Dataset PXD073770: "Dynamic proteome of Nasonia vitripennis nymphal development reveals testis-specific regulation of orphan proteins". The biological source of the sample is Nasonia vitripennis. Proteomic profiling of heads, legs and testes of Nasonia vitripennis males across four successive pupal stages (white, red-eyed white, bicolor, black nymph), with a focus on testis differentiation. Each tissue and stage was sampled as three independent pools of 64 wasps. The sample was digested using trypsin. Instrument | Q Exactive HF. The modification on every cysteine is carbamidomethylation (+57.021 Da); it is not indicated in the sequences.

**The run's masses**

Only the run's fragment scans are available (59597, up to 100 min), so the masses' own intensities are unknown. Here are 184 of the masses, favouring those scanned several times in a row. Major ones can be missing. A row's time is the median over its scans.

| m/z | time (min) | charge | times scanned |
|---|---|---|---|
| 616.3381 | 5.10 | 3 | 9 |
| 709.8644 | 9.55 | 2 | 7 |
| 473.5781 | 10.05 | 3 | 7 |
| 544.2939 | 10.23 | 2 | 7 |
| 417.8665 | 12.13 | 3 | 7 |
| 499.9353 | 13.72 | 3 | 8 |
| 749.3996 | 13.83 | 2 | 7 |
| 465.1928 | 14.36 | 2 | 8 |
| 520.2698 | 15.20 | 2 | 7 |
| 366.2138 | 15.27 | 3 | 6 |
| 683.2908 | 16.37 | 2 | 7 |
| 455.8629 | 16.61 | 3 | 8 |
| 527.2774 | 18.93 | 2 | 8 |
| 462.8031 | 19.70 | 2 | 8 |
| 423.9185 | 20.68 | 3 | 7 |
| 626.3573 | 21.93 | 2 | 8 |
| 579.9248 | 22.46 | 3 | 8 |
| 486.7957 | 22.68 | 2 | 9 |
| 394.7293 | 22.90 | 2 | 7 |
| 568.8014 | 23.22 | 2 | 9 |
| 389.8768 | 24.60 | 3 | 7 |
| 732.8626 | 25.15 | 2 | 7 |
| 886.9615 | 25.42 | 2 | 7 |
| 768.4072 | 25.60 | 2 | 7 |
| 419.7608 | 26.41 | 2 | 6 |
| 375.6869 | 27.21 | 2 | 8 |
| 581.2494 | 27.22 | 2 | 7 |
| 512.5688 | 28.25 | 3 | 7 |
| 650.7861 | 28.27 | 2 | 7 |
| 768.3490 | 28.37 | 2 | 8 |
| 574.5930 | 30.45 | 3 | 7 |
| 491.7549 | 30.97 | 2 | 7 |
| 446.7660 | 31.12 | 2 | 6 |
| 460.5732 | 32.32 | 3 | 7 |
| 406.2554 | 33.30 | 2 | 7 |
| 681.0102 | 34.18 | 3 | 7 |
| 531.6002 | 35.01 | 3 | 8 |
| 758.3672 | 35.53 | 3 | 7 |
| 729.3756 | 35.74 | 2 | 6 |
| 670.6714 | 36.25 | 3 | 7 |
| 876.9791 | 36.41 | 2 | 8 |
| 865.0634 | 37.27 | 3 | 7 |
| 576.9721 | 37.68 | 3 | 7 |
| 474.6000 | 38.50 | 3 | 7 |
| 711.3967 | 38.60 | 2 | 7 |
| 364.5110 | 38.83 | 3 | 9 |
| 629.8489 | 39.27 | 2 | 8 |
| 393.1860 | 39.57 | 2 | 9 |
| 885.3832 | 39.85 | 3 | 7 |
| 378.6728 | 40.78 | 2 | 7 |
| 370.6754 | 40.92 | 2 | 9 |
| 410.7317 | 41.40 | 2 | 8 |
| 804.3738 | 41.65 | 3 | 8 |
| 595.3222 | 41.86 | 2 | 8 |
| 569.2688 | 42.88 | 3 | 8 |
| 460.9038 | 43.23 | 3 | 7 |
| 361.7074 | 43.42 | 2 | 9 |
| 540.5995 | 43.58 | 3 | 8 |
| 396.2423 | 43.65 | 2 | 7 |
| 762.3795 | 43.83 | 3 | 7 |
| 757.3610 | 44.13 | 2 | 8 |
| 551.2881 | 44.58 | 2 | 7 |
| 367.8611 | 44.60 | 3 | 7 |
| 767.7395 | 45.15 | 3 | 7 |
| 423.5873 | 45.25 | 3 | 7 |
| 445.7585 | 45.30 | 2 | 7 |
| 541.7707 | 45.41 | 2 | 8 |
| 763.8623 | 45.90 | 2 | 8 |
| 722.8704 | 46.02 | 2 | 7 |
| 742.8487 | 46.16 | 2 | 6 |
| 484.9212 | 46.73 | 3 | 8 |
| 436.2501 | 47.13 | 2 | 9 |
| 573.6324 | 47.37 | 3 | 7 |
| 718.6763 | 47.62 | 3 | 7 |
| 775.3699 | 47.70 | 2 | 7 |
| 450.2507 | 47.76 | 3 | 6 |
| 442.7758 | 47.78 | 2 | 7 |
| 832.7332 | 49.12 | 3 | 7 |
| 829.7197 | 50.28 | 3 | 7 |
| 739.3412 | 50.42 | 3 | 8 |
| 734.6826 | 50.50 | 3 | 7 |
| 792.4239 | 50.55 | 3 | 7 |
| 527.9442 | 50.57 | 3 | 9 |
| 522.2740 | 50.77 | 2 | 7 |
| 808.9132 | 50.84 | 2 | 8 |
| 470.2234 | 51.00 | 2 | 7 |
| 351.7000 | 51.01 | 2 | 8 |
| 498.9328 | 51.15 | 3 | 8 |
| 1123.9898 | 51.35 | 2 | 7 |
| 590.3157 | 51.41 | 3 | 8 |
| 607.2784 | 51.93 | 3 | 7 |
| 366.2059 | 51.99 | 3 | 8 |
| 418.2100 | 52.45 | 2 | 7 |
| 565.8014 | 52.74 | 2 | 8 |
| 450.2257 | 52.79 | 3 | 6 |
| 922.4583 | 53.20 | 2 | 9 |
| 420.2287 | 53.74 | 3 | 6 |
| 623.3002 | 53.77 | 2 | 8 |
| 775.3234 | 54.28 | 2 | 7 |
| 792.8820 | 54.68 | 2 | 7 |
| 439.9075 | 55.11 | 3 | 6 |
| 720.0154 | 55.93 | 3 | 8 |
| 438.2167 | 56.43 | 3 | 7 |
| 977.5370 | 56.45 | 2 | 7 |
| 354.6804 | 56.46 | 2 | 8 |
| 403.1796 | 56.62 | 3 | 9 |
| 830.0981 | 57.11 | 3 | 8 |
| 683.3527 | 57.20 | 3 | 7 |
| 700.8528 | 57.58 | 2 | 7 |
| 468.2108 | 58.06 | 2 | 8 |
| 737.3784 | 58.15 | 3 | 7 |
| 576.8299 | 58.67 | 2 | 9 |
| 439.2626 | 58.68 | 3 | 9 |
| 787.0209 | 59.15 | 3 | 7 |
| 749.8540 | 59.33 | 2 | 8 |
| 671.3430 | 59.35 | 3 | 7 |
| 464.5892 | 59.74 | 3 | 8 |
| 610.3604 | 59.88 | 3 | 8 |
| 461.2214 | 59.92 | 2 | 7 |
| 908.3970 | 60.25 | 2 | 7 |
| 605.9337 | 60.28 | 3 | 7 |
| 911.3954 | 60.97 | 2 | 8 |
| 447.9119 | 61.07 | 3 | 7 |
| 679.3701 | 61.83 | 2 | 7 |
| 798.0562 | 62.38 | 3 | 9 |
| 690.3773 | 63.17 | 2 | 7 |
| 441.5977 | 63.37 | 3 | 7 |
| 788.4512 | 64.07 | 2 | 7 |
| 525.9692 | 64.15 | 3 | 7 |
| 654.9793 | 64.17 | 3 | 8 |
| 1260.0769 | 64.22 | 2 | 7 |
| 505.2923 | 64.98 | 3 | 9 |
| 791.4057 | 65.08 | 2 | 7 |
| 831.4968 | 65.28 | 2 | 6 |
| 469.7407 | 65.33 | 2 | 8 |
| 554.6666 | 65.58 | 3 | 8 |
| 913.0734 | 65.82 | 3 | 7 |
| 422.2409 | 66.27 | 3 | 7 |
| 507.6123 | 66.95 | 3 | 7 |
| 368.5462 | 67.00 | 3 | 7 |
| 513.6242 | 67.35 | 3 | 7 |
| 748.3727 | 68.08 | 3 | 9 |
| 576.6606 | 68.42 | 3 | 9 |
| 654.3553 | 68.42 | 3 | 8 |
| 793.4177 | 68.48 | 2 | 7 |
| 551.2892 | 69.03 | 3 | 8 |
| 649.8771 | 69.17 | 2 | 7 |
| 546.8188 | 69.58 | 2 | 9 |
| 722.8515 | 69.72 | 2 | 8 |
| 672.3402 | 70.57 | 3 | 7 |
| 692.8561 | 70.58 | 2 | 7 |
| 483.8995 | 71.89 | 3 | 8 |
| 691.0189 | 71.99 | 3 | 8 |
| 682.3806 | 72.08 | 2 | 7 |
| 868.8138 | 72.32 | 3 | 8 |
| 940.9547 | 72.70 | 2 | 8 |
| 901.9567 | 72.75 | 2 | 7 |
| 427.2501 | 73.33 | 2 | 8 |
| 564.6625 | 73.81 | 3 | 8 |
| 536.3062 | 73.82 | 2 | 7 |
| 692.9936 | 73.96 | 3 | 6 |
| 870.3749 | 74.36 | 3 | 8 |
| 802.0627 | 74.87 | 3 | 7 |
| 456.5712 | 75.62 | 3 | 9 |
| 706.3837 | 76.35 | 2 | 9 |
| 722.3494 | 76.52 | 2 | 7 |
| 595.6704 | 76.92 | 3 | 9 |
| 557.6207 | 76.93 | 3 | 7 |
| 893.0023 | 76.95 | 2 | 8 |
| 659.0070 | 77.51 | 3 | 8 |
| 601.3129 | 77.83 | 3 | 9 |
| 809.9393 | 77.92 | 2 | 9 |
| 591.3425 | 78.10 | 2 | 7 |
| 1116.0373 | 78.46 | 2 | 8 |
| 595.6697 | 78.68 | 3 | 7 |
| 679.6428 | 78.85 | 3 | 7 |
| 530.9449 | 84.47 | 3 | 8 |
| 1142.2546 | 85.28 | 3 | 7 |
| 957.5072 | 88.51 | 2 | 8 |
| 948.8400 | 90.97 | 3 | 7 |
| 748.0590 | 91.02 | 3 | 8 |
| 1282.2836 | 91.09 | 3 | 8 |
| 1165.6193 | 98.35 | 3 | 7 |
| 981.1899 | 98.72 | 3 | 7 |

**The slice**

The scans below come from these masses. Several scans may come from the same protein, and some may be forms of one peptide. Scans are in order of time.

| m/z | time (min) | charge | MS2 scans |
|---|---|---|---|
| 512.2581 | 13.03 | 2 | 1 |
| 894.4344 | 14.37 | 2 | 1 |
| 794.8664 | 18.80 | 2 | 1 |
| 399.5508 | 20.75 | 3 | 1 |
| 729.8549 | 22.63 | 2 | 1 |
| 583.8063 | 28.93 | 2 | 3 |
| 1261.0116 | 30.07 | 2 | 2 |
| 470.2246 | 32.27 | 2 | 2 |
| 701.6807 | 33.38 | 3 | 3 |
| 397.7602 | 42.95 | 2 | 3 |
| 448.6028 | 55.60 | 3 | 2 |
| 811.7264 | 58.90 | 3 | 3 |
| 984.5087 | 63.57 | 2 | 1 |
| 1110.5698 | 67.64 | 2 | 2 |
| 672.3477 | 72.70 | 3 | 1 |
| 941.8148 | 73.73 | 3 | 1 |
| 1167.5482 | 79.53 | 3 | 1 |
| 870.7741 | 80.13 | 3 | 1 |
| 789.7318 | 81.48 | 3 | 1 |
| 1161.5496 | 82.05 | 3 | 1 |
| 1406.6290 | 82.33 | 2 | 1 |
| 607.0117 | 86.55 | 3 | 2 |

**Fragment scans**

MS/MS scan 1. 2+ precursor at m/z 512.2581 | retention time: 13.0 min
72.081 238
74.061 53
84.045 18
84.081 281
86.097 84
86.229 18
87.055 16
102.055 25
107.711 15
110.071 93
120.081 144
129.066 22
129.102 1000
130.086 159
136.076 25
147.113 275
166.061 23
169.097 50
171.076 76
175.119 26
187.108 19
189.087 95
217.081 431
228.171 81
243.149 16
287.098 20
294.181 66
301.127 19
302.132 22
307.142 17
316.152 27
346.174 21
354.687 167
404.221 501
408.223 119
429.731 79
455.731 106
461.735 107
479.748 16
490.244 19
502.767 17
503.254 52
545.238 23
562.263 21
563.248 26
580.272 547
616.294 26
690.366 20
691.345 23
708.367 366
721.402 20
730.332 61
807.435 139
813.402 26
Proposed peptides: {"TDVKGDNFK": "confident, 99%"}
Marked peaks:
ion	m/z
Imm-V	72.081
a1	74.061
Imm-K-17	84.081
Imm-N	87.055
Imm-F	120.081
y1-18	129.102
y1-17	130.086
y1	147.113
a2	189.087
b2	217.081
internal-VK	228.171
internal-GDN	287.098
y2	294.181
b3	316.152
y6-17^2	346.174
y6^2	354.687
y7^2	404.221
y3	408.223
y8^2	461.735
precursor-18^2	503.254
y5-18	562.263
y5-17	563.248
y5	580.272
b6	616.294
y6-17	691.345
y6	708.367
b7	730.332
y7	807.435

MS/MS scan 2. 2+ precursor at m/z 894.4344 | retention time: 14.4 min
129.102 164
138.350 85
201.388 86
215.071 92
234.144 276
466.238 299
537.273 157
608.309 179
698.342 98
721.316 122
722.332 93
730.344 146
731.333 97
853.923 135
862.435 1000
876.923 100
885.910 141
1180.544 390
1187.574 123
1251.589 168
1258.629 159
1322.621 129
Proposed peptides: {"AKEHAANETEVNM[Oxidation]ISK": "fairly confident, 90%"}
Marked peaks:
ion	m/z
y1-18	129.102
y2	234.144
b4	466.238
b5	537.273
b6	608.309
y13-64^2	698.342
b13^2	721.316
y13^2	730.344
precursor-64^2	862.435
precursor-17^2	885.910
b11	1180.544
y11	1251.589
y12	1322.621

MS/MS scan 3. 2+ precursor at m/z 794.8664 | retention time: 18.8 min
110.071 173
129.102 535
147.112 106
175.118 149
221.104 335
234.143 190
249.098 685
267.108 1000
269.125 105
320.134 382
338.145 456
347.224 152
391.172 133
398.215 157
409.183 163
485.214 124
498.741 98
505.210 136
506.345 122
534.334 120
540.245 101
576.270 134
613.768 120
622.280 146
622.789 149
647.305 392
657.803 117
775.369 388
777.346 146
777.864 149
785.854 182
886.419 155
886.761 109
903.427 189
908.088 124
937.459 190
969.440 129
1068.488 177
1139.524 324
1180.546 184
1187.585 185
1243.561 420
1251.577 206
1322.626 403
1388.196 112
Compared with scan 2, this peptide measures about 199.14 Da lighter. The peaks in common include that scan's y2, y11 and y12. Shifted by that mass: scan 2's b4 to 267.108 (b2 here), b5 to 338.145 (b3 here), b6 to 409.183 (b4 here).
Proposed peptides: {"EHAANETEVNM[Oxidation]ISK": "confident, 99%"}
Marked peaks:
ion	m/z
Imm-H	110.071
y1-18	129.102
y1	147.112
y2	234.143
b2-18	249.098
b2	267.108
b3-18	320.134
b3	338.145
y3	347.224
b4-18	391.172
b4	409.183
b5-18	505.210
precursor-18^2	785.854
y8	937.459
y10	1180.546
y11-64	1187.585
y11	1251.577
y12	1322.626
Another precursor seems to contribute: TPTDSHTQTVAPDQQQAQEGSR/3 at m/z 794.70, with y1 175.118, y5 576.270, y6 647.305, y7 775.369, y8 903.427, b10 1068.488, b11 1139.524, y11 1243.561

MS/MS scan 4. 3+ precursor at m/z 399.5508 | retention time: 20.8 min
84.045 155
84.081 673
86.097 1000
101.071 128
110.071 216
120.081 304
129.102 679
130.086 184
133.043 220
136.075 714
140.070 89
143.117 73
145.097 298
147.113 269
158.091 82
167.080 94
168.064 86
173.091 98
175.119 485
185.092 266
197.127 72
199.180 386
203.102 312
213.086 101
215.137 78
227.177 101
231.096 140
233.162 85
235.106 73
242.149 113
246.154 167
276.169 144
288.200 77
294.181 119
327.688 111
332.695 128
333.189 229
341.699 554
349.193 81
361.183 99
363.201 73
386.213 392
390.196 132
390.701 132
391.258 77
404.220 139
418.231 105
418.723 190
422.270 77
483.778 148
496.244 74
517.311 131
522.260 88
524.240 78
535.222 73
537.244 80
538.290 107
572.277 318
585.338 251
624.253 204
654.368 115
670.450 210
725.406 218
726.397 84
Proposed peptides: {"TEIQAHITQR": "confident, 99%"}
Marked peaks:
ion	m/z
Imm-E-18	84.045
Imm-L/I	86.097
Imm-Q	101.071
Imm-H	110.071
y1-17	158.091
y1	175.119
a2	203.102
b2-18	213.086
b2	231.096
y5^2	327.688
y6^2	363.201
y3-18	386.213
y3	404.220
y7-18^2	418.231
y7-17^2	418.723
y8^2	483.778
y4	517.311
y5	654.368
y6	725.406

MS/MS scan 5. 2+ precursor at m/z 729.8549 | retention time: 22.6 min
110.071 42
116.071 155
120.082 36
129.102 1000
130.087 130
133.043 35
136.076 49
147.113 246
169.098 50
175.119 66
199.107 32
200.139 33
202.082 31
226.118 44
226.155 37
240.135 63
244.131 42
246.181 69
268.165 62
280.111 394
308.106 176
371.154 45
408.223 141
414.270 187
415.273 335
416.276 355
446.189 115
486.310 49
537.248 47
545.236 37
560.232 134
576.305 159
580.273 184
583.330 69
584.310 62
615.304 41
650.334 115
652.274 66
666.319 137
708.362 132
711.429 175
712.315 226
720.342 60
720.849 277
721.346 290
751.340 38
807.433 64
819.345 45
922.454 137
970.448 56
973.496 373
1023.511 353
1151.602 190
Relative to scan 1, this peptide measures about 435.19 Da heavier. The peaks in common include that scan's y1, y3, y5, y6 and y7. Moved by the same mass: scan 1's b2 to 652.274 (b5 here), b3 to 751.340 (b6 here).
Proposed peptides: {"CFKTDVKGDNFK": "confident, 99%"}
Marked peaks:
ion	m/z
Imm-F	120.082
y1-18	129.102
y1-17	130.087
a1	133.043
y1	147.113
a2	280.111
b2	308.106
y3	408.223
b4	537.248
y10^2	576.305
y5	580.273
b5	652.274
y6	708.362
precursor-18^2	720.849
precursor-17^2	721.346
b6	751.340
y7	807.433
y8	922.454
y9	1023.511
y10	1151.602

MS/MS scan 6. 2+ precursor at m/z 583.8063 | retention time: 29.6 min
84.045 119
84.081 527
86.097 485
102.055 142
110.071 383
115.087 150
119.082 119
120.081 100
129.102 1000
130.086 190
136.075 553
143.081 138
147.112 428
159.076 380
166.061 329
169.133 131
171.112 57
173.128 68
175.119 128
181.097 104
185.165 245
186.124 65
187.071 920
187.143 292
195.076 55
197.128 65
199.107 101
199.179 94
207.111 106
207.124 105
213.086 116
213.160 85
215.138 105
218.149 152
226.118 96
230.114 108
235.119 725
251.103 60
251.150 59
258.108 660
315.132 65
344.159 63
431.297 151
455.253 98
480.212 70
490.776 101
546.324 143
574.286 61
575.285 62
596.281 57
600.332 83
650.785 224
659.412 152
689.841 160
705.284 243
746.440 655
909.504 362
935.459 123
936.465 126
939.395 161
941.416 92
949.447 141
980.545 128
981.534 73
Proposed peptides: {"DAAYSLDGKVK": "confident, 99%"}
Marked peaks:
ion	m/z
Imm-K-17	84.081
Imm-L/I	86.097
internal-AA-28	115.087
y1-18	129.102
y1-17	130.086
Imm-Y	136.075
internal-AA	143.081
y1	147.112
a2	159.076
internal-GK	186.124
b2	187.071
a3	230.114
internal-YS	251.103
b3	258.108
y4	431.297
y8^2	455.253
y9^2	490.776
y5	546.324
precursor-17^2	575.285
y6	659.412
y7	746.440
y8	909.504
y9	980.545

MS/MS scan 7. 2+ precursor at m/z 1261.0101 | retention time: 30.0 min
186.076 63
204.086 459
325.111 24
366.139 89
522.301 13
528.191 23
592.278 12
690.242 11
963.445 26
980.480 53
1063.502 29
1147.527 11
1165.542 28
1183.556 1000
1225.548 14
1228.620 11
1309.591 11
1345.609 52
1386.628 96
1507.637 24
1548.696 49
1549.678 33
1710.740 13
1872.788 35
Proposed peptides: not identified

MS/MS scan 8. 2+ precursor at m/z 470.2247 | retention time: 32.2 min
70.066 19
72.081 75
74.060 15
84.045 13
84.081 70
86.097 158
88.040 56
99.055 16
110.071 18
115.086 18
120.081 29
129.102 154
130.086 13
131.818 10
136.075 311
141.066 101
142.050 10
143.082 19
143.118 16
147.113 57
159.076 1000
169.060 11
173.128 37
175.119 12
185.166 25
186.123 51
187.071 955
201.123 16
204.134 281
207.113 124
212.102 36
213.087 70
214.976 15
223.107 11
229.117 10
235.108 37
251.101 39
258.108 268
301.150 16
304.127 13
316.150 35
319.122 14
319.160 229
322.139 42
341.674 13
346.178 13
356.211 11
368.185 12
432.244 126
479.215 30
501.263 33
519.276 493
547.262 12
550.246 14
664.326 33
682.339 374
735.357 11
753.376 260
Against scan 6, this peptide measures about 227.16 Da lighter. Recurring here: that scan's b2, b3 and y1. Shifted by that mass: that scan's y4 to 204.134 (y2 here), y5 to 319.160 (y3 here), y6 to 432.244 (y4 here), y7 to 519.276 (y5 here), y8 to 682.339 (y6 here).
Proposed peptides: {"DAAYSLDGK": "confident, 99%"}
Marked peaks:
ion	m/z
Imm-K-17	84.081
Imm-L/I	86.097
a1	88.040
internal-AA-28	115.086
y1-18	129.102
y1-17	130.086
Imm-Y	136.075
internal-AA	143.082
y1	147.113
a2	159.076
b2-18	169.060
internal-SL-28	173.128
y2-18	186.123
b2	187.071
internal-SL	201.123
y2	204.134
internal-AY-28	207.113
internal-YS-28	223.107
internal-LD	229.117
internal-AY	235.108
internal-YS	251.101
b3	258.108
y3-18	301.150
internal-AYS-18	304.127
internal-SLD	316.150
y3	319.160
internal-AYS	322.139
y6^2	341.674
y7-18^2	368.185
y4	432.244
internal-YSLD	479.215
y5-18	501.263
y5	519.276
y6-18	664.326
y6	682.339
y7	753.376

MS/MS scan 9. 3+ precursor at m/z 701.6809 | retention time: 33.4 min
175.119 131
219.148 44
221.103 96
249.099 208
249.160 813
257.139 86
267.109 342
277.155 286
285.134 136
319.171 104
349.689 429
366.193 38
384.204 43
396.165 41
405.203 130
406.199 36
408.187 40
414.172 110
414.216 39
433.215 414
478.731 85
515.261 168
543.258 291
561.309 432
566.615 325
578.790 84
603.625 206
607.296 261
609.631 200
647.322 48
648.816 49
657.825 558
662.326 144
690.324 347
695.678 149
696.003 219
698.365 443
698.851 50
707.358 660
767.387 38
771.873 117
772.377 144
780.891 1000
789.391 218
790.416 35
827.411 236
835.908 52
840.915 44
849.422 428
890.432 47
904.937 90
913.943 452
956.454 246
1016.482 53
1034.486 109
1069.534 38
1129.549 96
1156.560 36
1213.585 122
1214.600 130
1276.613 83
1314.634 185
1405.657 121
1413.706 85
Proposed peptides: {"YIEHFVTGSLEEHKNGSR": "confident, 99%"}
Marked peaks:
ion	m/z
y1	175.119
internal-EH-18	249.099
a2	249.160
internal-HF-28	257.139
internal-EH	267.109
b2	277.155
internal-HF	285.134
y3	319.171
y6^2	349.689
internal-HFV	384.204
y7-18^2	405.203
b3	406.199
y7^2	414.216
y4	433.215
y8^2	478.731
a4	515.261
b4	543.258
y5	561.309
y15^3	566.615
y10^2	578.790
y11^2	607.296
y16^3	609.631
y17^3	647.322
y12-18^2	648.816
y12^2	657.825
a5	662.326
b5	690.324
precursor-18^3	695.678
precursor-17^3	696.003
y6	698.365
y13-17^2	698.851
y13^2	707.358
b13^2	771.873
y14-17^2	772.377
y14^2	780.891
b6	789.391
y7	827.411
b14^2	835.908
y15-17^2	840.915
y15^2	849.422
b7	890.432
y16-18^2	904.937
y16^2	913.943
y8	956.454
b9-18	1016.482
b9	1034.486
y9	1069.534
b10-18	1129.549
y10	1156.560
y11	1213.585
b11	1276.613
y12	1314.634
b12	1405.657
y13	1413.706

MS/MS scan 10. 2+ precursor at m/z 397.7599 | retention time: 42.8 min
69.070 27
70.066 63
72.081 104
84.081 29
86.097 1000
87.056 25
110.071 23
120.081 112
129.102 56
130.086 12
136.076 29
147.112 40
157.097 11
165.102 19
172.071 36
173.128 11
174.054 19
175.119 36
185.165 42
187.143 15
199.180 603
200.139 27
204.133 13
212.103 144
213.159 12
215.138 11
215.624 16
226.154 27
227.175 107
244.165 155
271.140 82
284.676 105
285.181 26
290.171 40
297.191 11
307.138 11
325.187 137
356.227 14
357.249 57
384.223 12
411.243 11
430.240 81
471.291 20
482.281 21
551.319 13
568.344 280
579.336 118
Proposed peptides: {"IIPNLPK": "fairly confident, 85%", "something unlisted": "doubtful, 15%"}
Marked peaks:
ion	m/z
Imm-P	70.066
Imm-K-17	84.081
Imm-L/I	86.097
Imm-N	87.056
y1-18	129.102
y1-17	130.086
y1	147.112
a2	199.180
internal-PN	212.103
y2-18	226.154
b2	227.175
y2	244.165
y5^2	284.676
internal-IPN	325.187
y3	357.249
y4	471.291
y5-17	551.319
y5	568.344

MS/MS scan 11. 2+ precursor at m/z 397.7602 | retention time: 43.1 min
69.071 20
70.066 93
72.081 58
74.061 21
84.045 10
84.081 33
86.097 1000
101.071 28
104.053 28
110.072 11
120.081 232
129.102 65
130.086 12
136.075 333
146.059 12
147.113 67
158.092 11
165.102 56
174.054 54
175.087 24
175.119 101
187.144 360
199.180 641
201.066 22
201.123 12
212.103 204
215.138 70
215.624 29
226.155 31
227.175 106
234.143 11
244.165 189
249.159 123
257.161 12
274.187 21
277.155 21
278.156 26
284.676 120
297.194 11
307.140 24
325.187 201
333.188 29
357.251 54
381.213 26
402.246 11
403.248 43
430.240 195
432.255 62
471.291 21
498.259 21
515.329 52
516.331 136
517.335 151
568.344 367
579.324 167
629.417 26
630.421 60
Same precursor as scan 10 and at about the same time. Shared peaks include that scan's b2, y1, y2, y3, y4, y5 and y5^2.
Proposed peptides: {"IIPNLPK": "leaning, 80%", "something unlisted": "doubtful, 20%"}
Marked peaks:
ion	m/z
Imm-P	70.066
Imm-K-17	84.081
Imm-L/I	86.097
y1-18	129.102
y1-17	130.086
y1	147.113
a2	199.180
internal-PN	212.103
y2-18	226.155
b2	227.175
y2	244.165
y5^2	284.676
internal-IPN	325.187
y3	357.251
y4	471.291
y5	568.344

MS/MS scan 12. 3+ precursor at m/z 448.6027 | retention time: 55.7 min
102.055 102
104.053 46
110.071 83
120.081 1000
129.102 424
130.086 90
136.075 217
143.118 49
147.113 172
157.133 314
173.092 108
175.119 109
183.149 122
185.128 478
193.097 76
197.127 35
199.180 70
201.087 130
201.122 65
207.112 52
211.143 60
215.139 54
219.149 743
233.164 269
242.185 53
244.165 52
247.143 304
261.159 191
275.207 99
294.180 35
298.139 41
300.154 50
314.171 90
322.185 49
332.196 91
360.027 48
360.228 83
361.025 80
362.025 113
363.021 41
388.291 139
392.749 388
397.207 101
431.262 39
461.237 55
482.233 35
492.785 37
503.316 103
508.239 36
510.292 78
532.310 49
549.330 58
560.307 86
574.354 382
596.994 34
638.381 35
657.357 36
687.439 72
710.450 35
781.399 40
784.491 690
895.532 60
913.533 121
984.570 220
Proposed peptides: {"VFLAEPIADIKK": "confident, 99%"}
Marked peaks:
ion	m/z
Imm-E	102.055
Imm-F	120.081
y1-18	129.102
y1-17	130.086
y1	147.113
internal-LA-28	157.133
internal-AE-28	173.092
internal-PI-28	183.149
internal-LA	185.128
internal-AE	201.087
internal-PI	211.143
a2	219.149
internal-FL-28	233.164
internal-IK	242.185
b2	247.143
internal-FL	261.159
y2	275.207
internal-AEP	298.139
internal-IAD	300.154
internal-LAE	314.171
internal-FLA	332.196
b3	360.228
y3	388.291
y7^2	392.749
internal-PIAD	397.207
b4	431.262
internal-FLAE	461.237
y9^2	492.785
y4	503.316
internal-PIADI	510.292
a5	532.310
y10^2	549.330
b5	560.307
y5	574.354
internal-PIADIK	638.381
b6	657.357
y6	687.439
y7	784.491
y8	913.533
y9	984.570

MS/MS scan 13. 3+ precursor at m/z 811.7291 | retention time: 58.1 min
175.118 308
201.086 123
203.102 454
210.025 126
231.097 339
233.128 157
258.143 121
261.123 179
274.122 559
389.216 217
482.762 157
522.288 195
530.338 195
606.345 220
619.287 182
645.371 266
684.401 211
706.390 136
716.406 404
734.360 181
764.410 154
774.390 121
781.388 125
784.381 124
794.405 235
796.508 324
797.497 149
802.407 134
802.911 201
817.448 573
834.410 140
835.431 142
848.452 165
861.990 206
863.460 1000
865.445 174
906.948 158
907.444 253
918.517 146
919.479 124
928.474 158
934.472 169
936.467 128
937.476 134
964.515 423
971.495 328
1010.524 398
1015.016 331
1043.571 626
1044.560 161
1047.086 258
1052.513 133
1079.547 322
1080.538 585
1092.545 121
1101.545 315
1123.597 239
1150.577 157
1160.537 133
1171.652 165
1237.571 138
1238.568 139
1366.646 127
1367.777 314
Proposed peptides: {"ICMSSEPTCPVCSKPVLQALR": "confident, 99%"}
Marked peaks:
ion	m/z
y1	175.118
b2	274.122
y12^2	684.401
y13^2	764.410
y7	796.508
y15^2	863.460
y16-17^2	919.479
y17^2	971.495
y18^2	1015.016
y19^2	1080.538
y20^2	1160.537
y10	1171.652
y12	1367.777
Another precursor seems to contribute: TEPYKFVAETDADFTADNIKR/3 at m/z 811.06, with b2 231.097, y4 530.338, y5 645.371, y6 716.406, y7 817.448, b7 865.445, y8 964.515, y9 1079.547, y10 1150.577

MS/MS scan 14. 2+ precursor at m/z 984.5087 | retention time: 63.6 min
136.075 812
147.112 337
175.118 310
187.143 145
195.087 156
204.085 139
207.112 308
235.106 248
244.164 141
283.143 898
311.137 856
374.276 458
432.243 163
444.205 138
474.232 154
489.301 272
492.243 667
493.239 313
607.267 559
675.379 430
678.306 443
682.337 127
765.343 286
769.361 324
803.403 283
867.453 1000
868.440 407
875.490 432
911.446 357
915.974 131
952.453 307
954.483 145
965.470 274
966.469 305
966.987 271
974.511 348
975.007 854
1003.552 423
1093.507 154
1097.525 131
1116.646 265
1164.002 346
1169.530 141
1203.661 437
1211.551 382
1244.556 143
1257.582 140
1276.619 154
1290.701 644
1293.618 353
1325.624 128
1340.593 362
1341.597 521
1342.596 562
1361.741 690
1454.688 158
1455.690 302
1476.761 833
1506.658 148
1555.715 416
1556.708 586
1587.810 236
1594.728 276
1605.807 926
Proposed peptides: {"AYKEDASSLQSLWDKVK": "confident, 99%"}
Marked peaks:
ion	m/z
Imm-Y	136.075
y1	147.112
a2	207.112
b2	235.106
y3	374.276
internal-KEDA	444.205
b4-18	474.232
y4	489.301
b4	492.243
b5	607.267
y5	675.379
b6	678.306
b7	765.343
y14^2	803.403
y15^2	867.453
y7	875.490
b16^2	911.446
y8	1003.552
b10	1093.507
y9	1116.646
y10	1203.661
b12-17	1276.619
y11	1290.701
b12	1293.618
y12	1361.741
y13	1476.761
y14-18	1587.810
b14	1594.728
y14	1605.807

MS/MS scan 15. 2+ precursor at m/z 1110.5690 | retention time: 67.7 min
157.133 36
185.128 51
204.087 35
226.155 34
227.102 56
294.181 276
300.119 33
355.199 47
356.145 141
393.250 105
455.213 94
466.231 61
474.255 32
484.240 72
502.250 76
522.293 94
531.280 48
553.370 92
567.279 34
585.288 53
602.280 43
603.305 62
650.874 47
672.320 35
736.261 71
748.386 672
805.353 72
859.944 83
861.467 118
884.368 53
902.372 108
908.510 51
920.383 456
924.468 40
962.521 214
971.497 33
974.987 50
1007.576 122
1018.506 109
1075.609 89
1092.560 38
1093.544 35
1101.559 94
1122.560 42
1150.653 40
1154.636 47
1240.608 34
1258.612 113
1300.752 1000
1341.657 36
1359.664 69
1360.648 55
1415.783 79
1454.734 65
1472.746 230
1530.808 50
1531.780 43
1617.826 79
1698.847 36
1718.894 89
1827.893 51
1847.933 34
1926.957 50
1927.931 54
Proposed peptides: {"LASTETSDDPKITLPEEVFK": "confident, 99%"}
Marked peaks:
ion	m/z
a2	157.133
b2	185.128
internal-PK	226.155
internal-PE	227.102
y2	294.181
b4-18	355.199
internal-PEE	356.145
y3	393.250
internal-PEEV	455.213
a5	474.255
b5-18	484.240
b5	502.250
y4	522.293
internal-PKITL	553.370
b6-18	585.288
internal-PEEVF	602.280
b6	603.305
y11^2	650.874
b7-18	672.320
y6	748.386
b8	805.353
y15^2	859.944
y7	861.467
b9-18	902.372
b9	920.383
y16^2	924.468
y8	962.521
y17^2	974.987
y18^2	1018.506
y9	1075.609
precursor-18^2	1101.559
b12-18	1240.608
b12	1258.612
y11	1300.752
b13-18	1341.657
b13	1359.664
y12	1415.783
b14-18	1454.734
b14	1472.746
y13	1530.808
y14	1617.826
b16	1698.847
y15	1718.894
b17	1827.893
y16	1847.933
b18	1926.957

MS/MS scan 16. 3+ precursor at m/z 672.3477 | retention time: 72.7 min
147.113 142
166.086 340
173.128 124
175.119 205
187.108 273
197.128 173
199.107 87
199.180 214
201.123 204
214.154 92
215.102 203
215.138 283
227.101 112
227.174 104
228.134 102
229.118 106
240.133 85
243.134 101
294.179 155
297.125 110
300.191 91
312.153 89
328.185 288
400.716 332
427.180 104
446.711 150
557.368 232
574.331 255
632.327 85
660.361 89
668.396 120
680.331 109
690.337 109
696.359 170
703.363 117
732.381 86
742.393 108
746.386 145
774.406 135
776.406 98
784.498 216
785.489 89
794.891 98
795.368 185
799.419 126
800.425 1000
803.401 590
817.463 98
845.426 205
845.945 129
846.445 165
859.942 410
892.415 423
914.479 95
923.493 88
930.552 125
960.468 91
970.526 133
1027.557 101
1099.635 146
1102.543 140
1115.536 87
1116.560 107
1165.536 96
Proposed peptides: {"DKEPVFEVTGLPESVAAAR": "leaning, 80%", "something unlisted": "doubtful, 20%"}
Marked peaks:
ion	m/z
y1	175.119
b2-17	227.101
y8^2	400.716
y6	574.331
y7	703.363
y8	800.425
y10	970.526
b10	1102.543

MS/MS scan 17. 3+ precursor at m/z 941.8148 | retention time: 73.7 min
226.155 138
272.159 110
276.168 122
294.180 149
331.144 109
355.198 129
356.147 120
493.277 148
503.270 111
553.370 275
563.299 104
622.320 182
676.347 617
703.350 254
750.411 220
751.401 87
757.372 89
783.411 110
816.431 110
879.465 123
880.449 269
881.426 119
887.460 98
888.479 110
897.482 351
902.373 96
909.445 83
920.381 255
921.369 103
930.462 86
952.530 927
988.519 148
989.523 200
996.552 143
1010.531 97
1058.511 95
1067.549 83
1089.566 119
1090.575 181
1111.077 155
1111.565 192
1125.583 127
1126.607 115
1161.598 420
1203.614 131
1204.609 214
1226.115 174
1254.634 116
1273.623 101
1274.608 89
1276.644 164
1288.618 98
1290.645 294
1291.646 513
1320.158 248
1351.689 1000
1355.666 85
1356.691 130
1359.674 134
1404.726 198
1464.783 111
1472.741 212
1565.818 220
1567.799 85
Against scan 15, this peptide measures about 603.30 Da heavier. Shared peaks include that scan's b9, b13, b14 and y2. Shifted by that mass: that scan's y3 to 996.552 (y8 here), y4 to 1125.583 (y9 here), y6 to 1351.689 (y11 here), y7 to 1464.783 (y12 here), y8 to 1565.818 (y13 here).
Proposed peptides: {"LASTETSDDPKITLPEEVFKEAQFK": "confident, 99%"}
Marked peaks:
ion	m/z
internal-PK	226.155
b3	272.159
y2-18	276.168
y2	294.180
b4-18	355.198
internal-PEE	356.147
y4	493.277
internal-PKITL	553.370
y9^2	563.299
y5	622.320
y11^2	676.347
y6	750.411
y13^2	783.411
y7-18	879.465
y7-17	880.449
y7	897.482
b9-18	902.373
b9	920.381
y16^2	952.530
y8	996.552
y18^2	1067.549
y19^2	1111.077
y9	1125.583
y20^2	1161.598
y21^2	1226.115
y10	1254.634
y22^2	1276.644
y23^2	1320.158
y11	1351.689
y24^2	1355.666
b13	1359.674
y12	1464.783
b14	1472.741
y13	1565.818
Another precursor seems to contribute: AVCM[Oxidation]LSNTTAIAEAWAR/2 at m/z 940.95, with b3 331.144, y4 503.270, y6 703.350, y7 816.431, y9 988.519, y10 1089.566, y11 1203.614, y12 1290.645

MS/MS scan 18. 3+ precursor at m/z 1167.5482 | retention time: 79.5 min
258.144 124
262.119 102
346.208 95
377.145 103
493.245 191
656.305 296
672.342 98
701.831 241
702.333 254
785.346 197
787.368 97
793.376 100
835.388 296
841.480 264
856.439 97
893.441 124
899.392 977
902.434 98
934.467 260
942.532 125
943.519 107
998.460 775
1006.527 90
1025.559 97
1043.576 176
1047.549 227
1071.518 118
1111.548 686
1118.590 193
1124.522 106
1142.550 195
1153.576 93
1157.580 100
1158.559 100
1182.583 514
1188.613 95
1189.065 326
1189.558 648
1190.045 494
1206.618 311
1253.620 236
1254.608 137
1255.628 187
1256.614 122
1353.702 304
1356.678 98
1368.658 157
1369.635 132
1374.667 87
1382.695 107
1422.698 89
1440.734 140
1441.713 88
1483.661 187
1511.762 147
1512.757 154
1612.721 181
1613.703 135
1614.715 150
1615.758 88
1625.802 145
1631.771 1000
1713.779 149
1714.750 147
Proposed peptides: {"SLGLGDKGITTYFSANCTEDDAALVNEYM[Oxidation]QAK with an M+2 precursor": "confident, 98%"}
Marked peaks:
ion	m/z
b3	258.144
y3	346.208
y4	493.245
y5	656.305
y6	785.346
y7-64	835.388
b9	841.480
b17^2	893.441
y7	899.392
y8-64	934.467
b10	942.532
y8	998.460
b11-18	1025.559
b11	1043.576
y9-64	1047.549
y9	1111.548
y10-64	1118.590
y10	1182.583
b12-18	1188.613
b12	1206.618
y11	1253.620
b13	1353.702
y12	1368.658
b14	1440.734
y13	1483.661
b15	1511.762
b15+i	1512.757
y14	1612.721
b16	1625.802
y15	1713.779

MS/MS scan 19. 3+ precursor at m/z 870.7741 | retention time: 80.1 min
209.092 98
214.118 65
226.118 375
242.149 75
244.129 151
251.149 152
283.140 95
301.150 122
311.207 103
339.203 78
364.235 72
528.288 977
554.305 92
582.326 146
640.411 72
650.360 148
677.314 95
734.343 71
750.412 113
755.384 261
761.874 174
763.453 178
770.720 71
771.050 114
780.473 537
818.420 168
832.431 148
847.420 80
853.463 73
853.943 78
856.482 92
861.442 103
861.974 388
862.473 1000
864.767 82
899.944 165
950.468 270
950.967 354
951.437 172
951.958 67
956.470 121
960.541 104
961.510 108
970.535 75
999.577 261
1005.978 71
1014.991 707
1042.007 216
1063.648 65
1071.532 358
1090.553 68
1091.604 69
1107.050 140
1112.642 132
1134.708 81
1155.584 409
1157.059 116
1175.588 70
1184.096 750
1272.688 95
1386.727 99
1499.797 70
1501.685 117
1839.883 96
Proposed peptides: {"DKGPAIETYIGFIENYRDPAGQR": "confident, 99%"}
Marked peaks:
ion	m/z
b2-18	226.118
b2	244.129
b3-18	283.140
b3	301.150
internal-GPAI	339.203
y5	528.288
b6	582.326
y13^2	761.874
y20^3	770.720
y20^3+i	771.050
y14^2	818.420
y22^3	832.431
precursor-18^3	864.767
y15^2	899.944
y16^2	950.468
y16^2+i	950.967
y17-18^2	1005.978
y17^2	1014.991
b18^2	1042.007
y18^2	1071.532
y19^2	1107.050
y20^2	1155.584
y21^2	1184.096

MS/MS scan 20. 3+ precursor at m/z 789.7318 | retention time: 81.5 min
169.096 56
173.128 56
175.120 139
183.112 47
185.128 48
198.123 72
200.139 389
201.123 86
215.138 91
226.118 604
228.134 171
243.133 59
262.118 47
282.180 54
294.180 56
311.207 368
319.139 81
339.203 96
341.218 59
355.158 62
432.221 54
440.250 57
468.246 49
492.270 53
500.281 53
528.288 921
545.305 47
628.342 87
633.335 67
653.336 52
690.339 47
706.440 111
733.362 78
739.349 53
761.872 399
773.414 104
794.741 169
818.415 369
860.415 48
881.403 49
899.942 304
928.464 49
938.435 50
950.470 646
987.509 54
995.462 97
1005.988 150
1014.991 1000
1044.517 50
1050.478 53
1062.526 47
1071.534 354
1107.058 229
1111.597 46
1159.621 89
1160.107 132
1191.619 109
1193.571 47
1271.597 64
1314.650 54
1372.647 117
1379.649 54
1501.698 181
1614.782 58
Against scan 19, this peptide measures about 243.13 Da lighter. The peaks in common include that scan's y5, y13^2, y14^2, y15^2, y16^2, y17^2, y18^2 and y19^2. Shifted by that mass: that scan's b6 to 339.203 (b4 here).
Proposed peptides: {"GPAIETYIGFIENYRDPAGQR": "confident, 99%"}
Marked peaks:
ion	m/z
internal-PA	169.096
y1	175.120
internal-AI	185.128
a3	198.123
internal-IE-28	215.138
b3	226.118
internal-IE	243.133
internal-PAI	282.180
a4	311.207
b4	339.203
a5	440.250
b5	468.246
y5	528.288
y12^2	733.362
y13^2	761.872
y14^2	818.415
y15^2	899.942
y16^2	950.470
y17-18^2	1005.988
y17^2	1014.991
y18-18^2	1062.526
y18^2	1071.534
y19^2	1107.058

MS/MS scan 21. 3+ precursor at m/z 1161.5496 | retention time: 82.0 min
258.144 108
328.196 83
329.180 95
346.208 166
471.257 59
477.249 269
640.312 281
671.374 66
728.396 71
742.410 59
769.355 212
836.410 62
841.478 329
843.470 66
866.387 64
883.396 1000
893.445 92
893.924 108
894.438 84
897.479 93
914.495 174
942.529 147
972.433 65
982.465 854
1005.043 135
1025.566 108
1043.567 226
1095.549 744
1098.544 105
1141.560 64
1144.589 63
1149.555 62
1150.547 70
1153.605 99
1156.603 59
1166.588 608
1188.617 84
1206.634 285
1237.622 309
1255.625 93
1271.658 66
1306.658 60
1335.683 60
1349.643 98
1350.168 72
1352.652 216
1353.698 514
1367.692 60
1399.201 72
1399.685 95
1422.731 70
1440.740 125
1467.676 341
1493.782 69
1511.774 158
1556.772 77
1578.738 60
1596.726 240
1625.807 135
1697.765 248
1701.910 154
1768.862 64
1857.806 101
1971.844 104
Proposed peptides: {"SLGLGDKGITTYFSANCTEDDAALVNEYMQAK": "fairly confident, 90%"}
Marked peaks:
ion	m/z
b3	258.144
y3-18	328.196
y3-17	329.180
y3	346.208
y4	477.249
y5	640.312
b7	671.374
b8	728.396
y6	769.355
b9	841.478
y7	883.396
b10	942.529
y8	982.465
b11-18	1025.566
b11	1043.567
y9	1095.549
y10-17	1149.555
y10	1166.588
b12-18	1188.617
b12	1206.634
y11	1237.622
b13-18	1335.683
y12	1352.652
b13	1353.698
b14-18	1422.731
b14	1440.740
y13	1467.676
b15	1511.774
y14	1596.726
b16	1625.807
y15	1697.765
y16	1857.806
y17	1971.844

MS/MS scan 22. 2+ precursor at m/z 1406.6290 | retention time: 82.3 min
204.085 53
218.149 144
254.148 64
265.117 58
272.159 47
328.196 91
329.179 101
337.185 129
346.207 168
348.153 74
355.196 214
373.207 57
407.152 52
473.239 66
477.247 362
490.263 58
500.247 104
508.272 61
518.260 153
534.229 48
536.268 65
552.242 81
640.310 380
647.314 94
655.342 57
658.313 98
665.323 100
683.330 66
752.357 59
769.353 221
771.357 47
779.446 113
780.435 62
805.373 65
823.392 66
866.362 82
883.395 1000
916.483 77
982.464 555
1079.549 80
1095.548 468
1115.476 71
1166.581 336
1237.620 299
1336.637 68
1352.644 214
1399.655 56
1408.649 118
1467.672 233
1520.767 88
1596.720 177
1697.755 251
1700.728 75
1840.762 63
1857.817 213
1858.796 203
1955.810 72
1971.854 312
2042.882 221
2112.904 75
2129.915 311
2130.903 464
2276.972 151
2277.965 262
Relative to scan 21, the neutral mass is about 670.38 Da lighter. The peaks in common include that scan's y9, y10, y11, y12, y13, y14, y15 and y17. Moved by the same mass: that scan's b13 to 683.330 (b6 here).
Proposed peptides: {"GITTYFSANCTEDDAALVNEYMQAK": "confident, 99%"}
Marked peaks:
ion	m/z
y2	218.149
b3-18	254.148
internal-TY	265.117
b3	272.159
y3-18	328.196
y3-17	329.179
y3	346.207
b4-18	355.196
b4	373.207
internal-NEY	407.152
y4	477.247
a5	508.272
b5-18	518.260
b5	536.268
y5	640.310
a6	655.342
b6-18	665.323
b6	683.330
b7-18	752.357
y6	769.353
b8-18	823.392
y7-17	866.362
y7	883.395
y8	982.464
y9	1095.548
b10	1115.476
y10	1166.581
y11	1237.620
y12	1352.644
y13	1467.672
y14	1596.720
y15	1697.755
y16-17	1840.762
y17	1971.854
y18	2042.882
y19	2129.915
y19+i	2130.903
y20	2276.972
y20+i	2277.965

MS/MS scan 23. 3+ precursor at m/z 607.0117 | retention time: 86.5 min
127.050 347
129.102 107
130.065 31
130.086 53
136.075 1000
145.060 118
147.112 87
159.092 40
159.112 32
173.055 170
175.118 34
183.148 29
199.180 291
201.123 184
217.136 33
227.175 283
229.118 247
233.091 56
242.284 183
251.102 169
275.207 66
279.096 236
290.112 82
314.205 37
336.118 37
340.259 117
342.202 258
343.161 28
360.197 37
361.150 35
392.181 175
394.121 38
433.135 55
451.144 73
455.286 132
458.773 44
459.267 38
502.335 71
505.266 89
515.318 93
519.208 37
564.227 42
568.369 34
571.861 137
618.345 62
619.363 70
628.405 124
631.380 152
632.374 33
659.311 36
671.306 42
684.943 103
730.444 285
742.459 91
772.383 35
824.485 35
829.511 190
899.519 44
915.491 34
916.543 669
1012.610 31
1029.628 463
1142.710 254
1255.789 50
Proposed peptides: {"GDYDLLLLSVVENLKK": "confident, 99%"}
Marked peaks:
ion	m/z
y1-18	129.102
y1-17	130.086
Imm-Y	136.075
a2	145.060
y1	147.112
b2	173.055
internal-LL-28	199.180
internal-LS	201.123
internal-LL	227.175
internal-DL	229.118
internal-DY-28	251.102
y2	275.207
internal-DY	279.096
internal-LLS	314.205
b3	336.118
internal-LLL	340.259
internal-DLL	342.202
internal-VEN	343.161
internal-YDL	392.181
internal-DYD	394.121
b4-18	433.135
b4	451.144
internal-DLLL	455.286
y8^2	458.773
y4	502.335
internal-YDLL	505.266
y9^2	515.318
b5	564.227
y10^2	571.861
y11^2	628.405
y5	631.380
y12^2	684.943
y6	730.444
y13^2	742.459
b7-18	772.383
y7	829.511
y8-17	899.519
y8	916.543
y9-17	1012.610
y9	1029.628
y10	1142.710
y11	1255.789

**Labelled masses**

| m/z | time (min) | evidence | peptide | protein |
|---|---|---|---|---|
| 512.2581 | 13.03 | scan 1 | TDVKGDNFK | Dipeptidyl peptidase 3 (A0A7M7H393) |
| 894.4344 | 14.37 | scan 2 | AKEHAANETEVNM[Oxidation]ISK | Dipeptidyl peptidase 3 (A0A7M7H393) |
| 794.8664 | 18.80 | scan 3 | EHAANETEVNM[Oxidation]ISK | Dipeptidyl peptidase 3 (A0A7M7H393) |
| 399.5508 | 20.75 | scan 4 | TEIQAHITQR | RING-type domain-containing protein (A0A7M7HCY7) |
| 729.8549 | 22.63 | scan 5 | CFKTDVKGDNFK | Dipeptidyl peptidase 3 (A0A7M7H393) |
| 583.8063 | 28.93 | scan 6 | DAAYSLDGKVK | Dipeptidyl peptidase 3 (A0A7M7H393) |
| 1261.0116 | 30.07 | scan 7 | not assigned | - |
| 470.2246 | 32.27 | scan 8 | DAAYSLDGK | Dipeptidyl peptidase 3 (A0A7M7H393) |
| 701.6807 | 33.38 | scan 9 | YIEHFVTGSLEEHKNGSR | Dipeptidyl peptidase 3 (A0A7M7H393) |
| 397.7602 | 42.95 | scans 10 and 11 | IIPNLPK | Dipeptidyl peptidase 3 (A0A7M7H393) |
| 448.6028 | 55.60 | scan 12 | VFLAEPIADIKK | Dipeptidyl peptidase 3 (A0A7M7H393) |
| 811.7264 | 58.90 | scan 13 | ICMSSEPTCPVCSKPVLQALR | RING-type domain-containing protein (A0A7M7HCY7) |
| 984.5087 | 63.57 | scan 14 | AYKEDASSLQSLWDKVK | Dipeptidyl peptidase 3 (A0A7M7H393) |
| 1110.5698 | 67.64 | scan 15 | LASTETSDDPKITLPEEVFK | Dipeptidyl peptidase 3 (A0A7M7H393) |
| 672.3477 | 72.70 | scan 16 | DKEPVFEVTGLPESVAAAR (uncertain) | RING-type domain-containing protein (A0A7M7HCY7), if the peptide is right |
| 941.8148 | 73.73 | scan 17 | LASTETSDDPKITLPEEVFKEAQFK | Dipeptidyl peptidase 3 (A0A7M7H393) |
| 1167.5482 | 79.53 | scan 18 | SLGLGDKGITTYFSANCTEDDAALVNEYM[Oxidation]QAK with an M+2 precursor | Dipeptidyl peptidase 3 (A0A7M7H393) |
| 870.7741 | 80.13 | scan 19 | DKGPAIETYIGFIENYRDPAGQR | Dipeptidyl peptidase 3 (A0A7M7H393) |
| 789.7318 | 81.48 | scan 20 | GPAIETYIGFIENYRDPAGQR | Dipeptidyl peptidase 3 (A0A7M7H393) |
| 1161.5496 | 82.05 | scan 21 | SLGLGDKGITTYFSANCTEDDAALVNEYMQAK | Dipeptidyl peptidase 3 (A0A7M7H393) |
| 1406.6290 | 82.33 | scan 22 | GITTYFSANCTEDDAALVNEYMQAK | Dipeptidyl peptidase 3 (A0A7M7H393) |
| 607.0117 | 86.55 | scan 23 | GDYDLLLLSVVENLKK | Dipeptidyl peptidase 3 (A0A7M7H393) |

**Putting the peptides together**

- Scans 1, 2, 3, 5, 6, 8, 9, 10, 12, 14, 15, 17, 18, 19, 20, 21, 22 and 23: 17 peptides of Dipeptidyl peptidase 3 (100117644, A0A7M7H393). These scans cover residues 122-133, 170-176, 188-247, 256-267, 274-298, 302-351 and 356-378 of its 781 residues. Scan 11 may belong here too.
- Scans 4 and 13: 2 peptides of RING-type domain-containing protein (A0A7M7HCY7). These scans cover residues 263-272 and 439-459 of its 462 residues. Scan 16 may belong here too.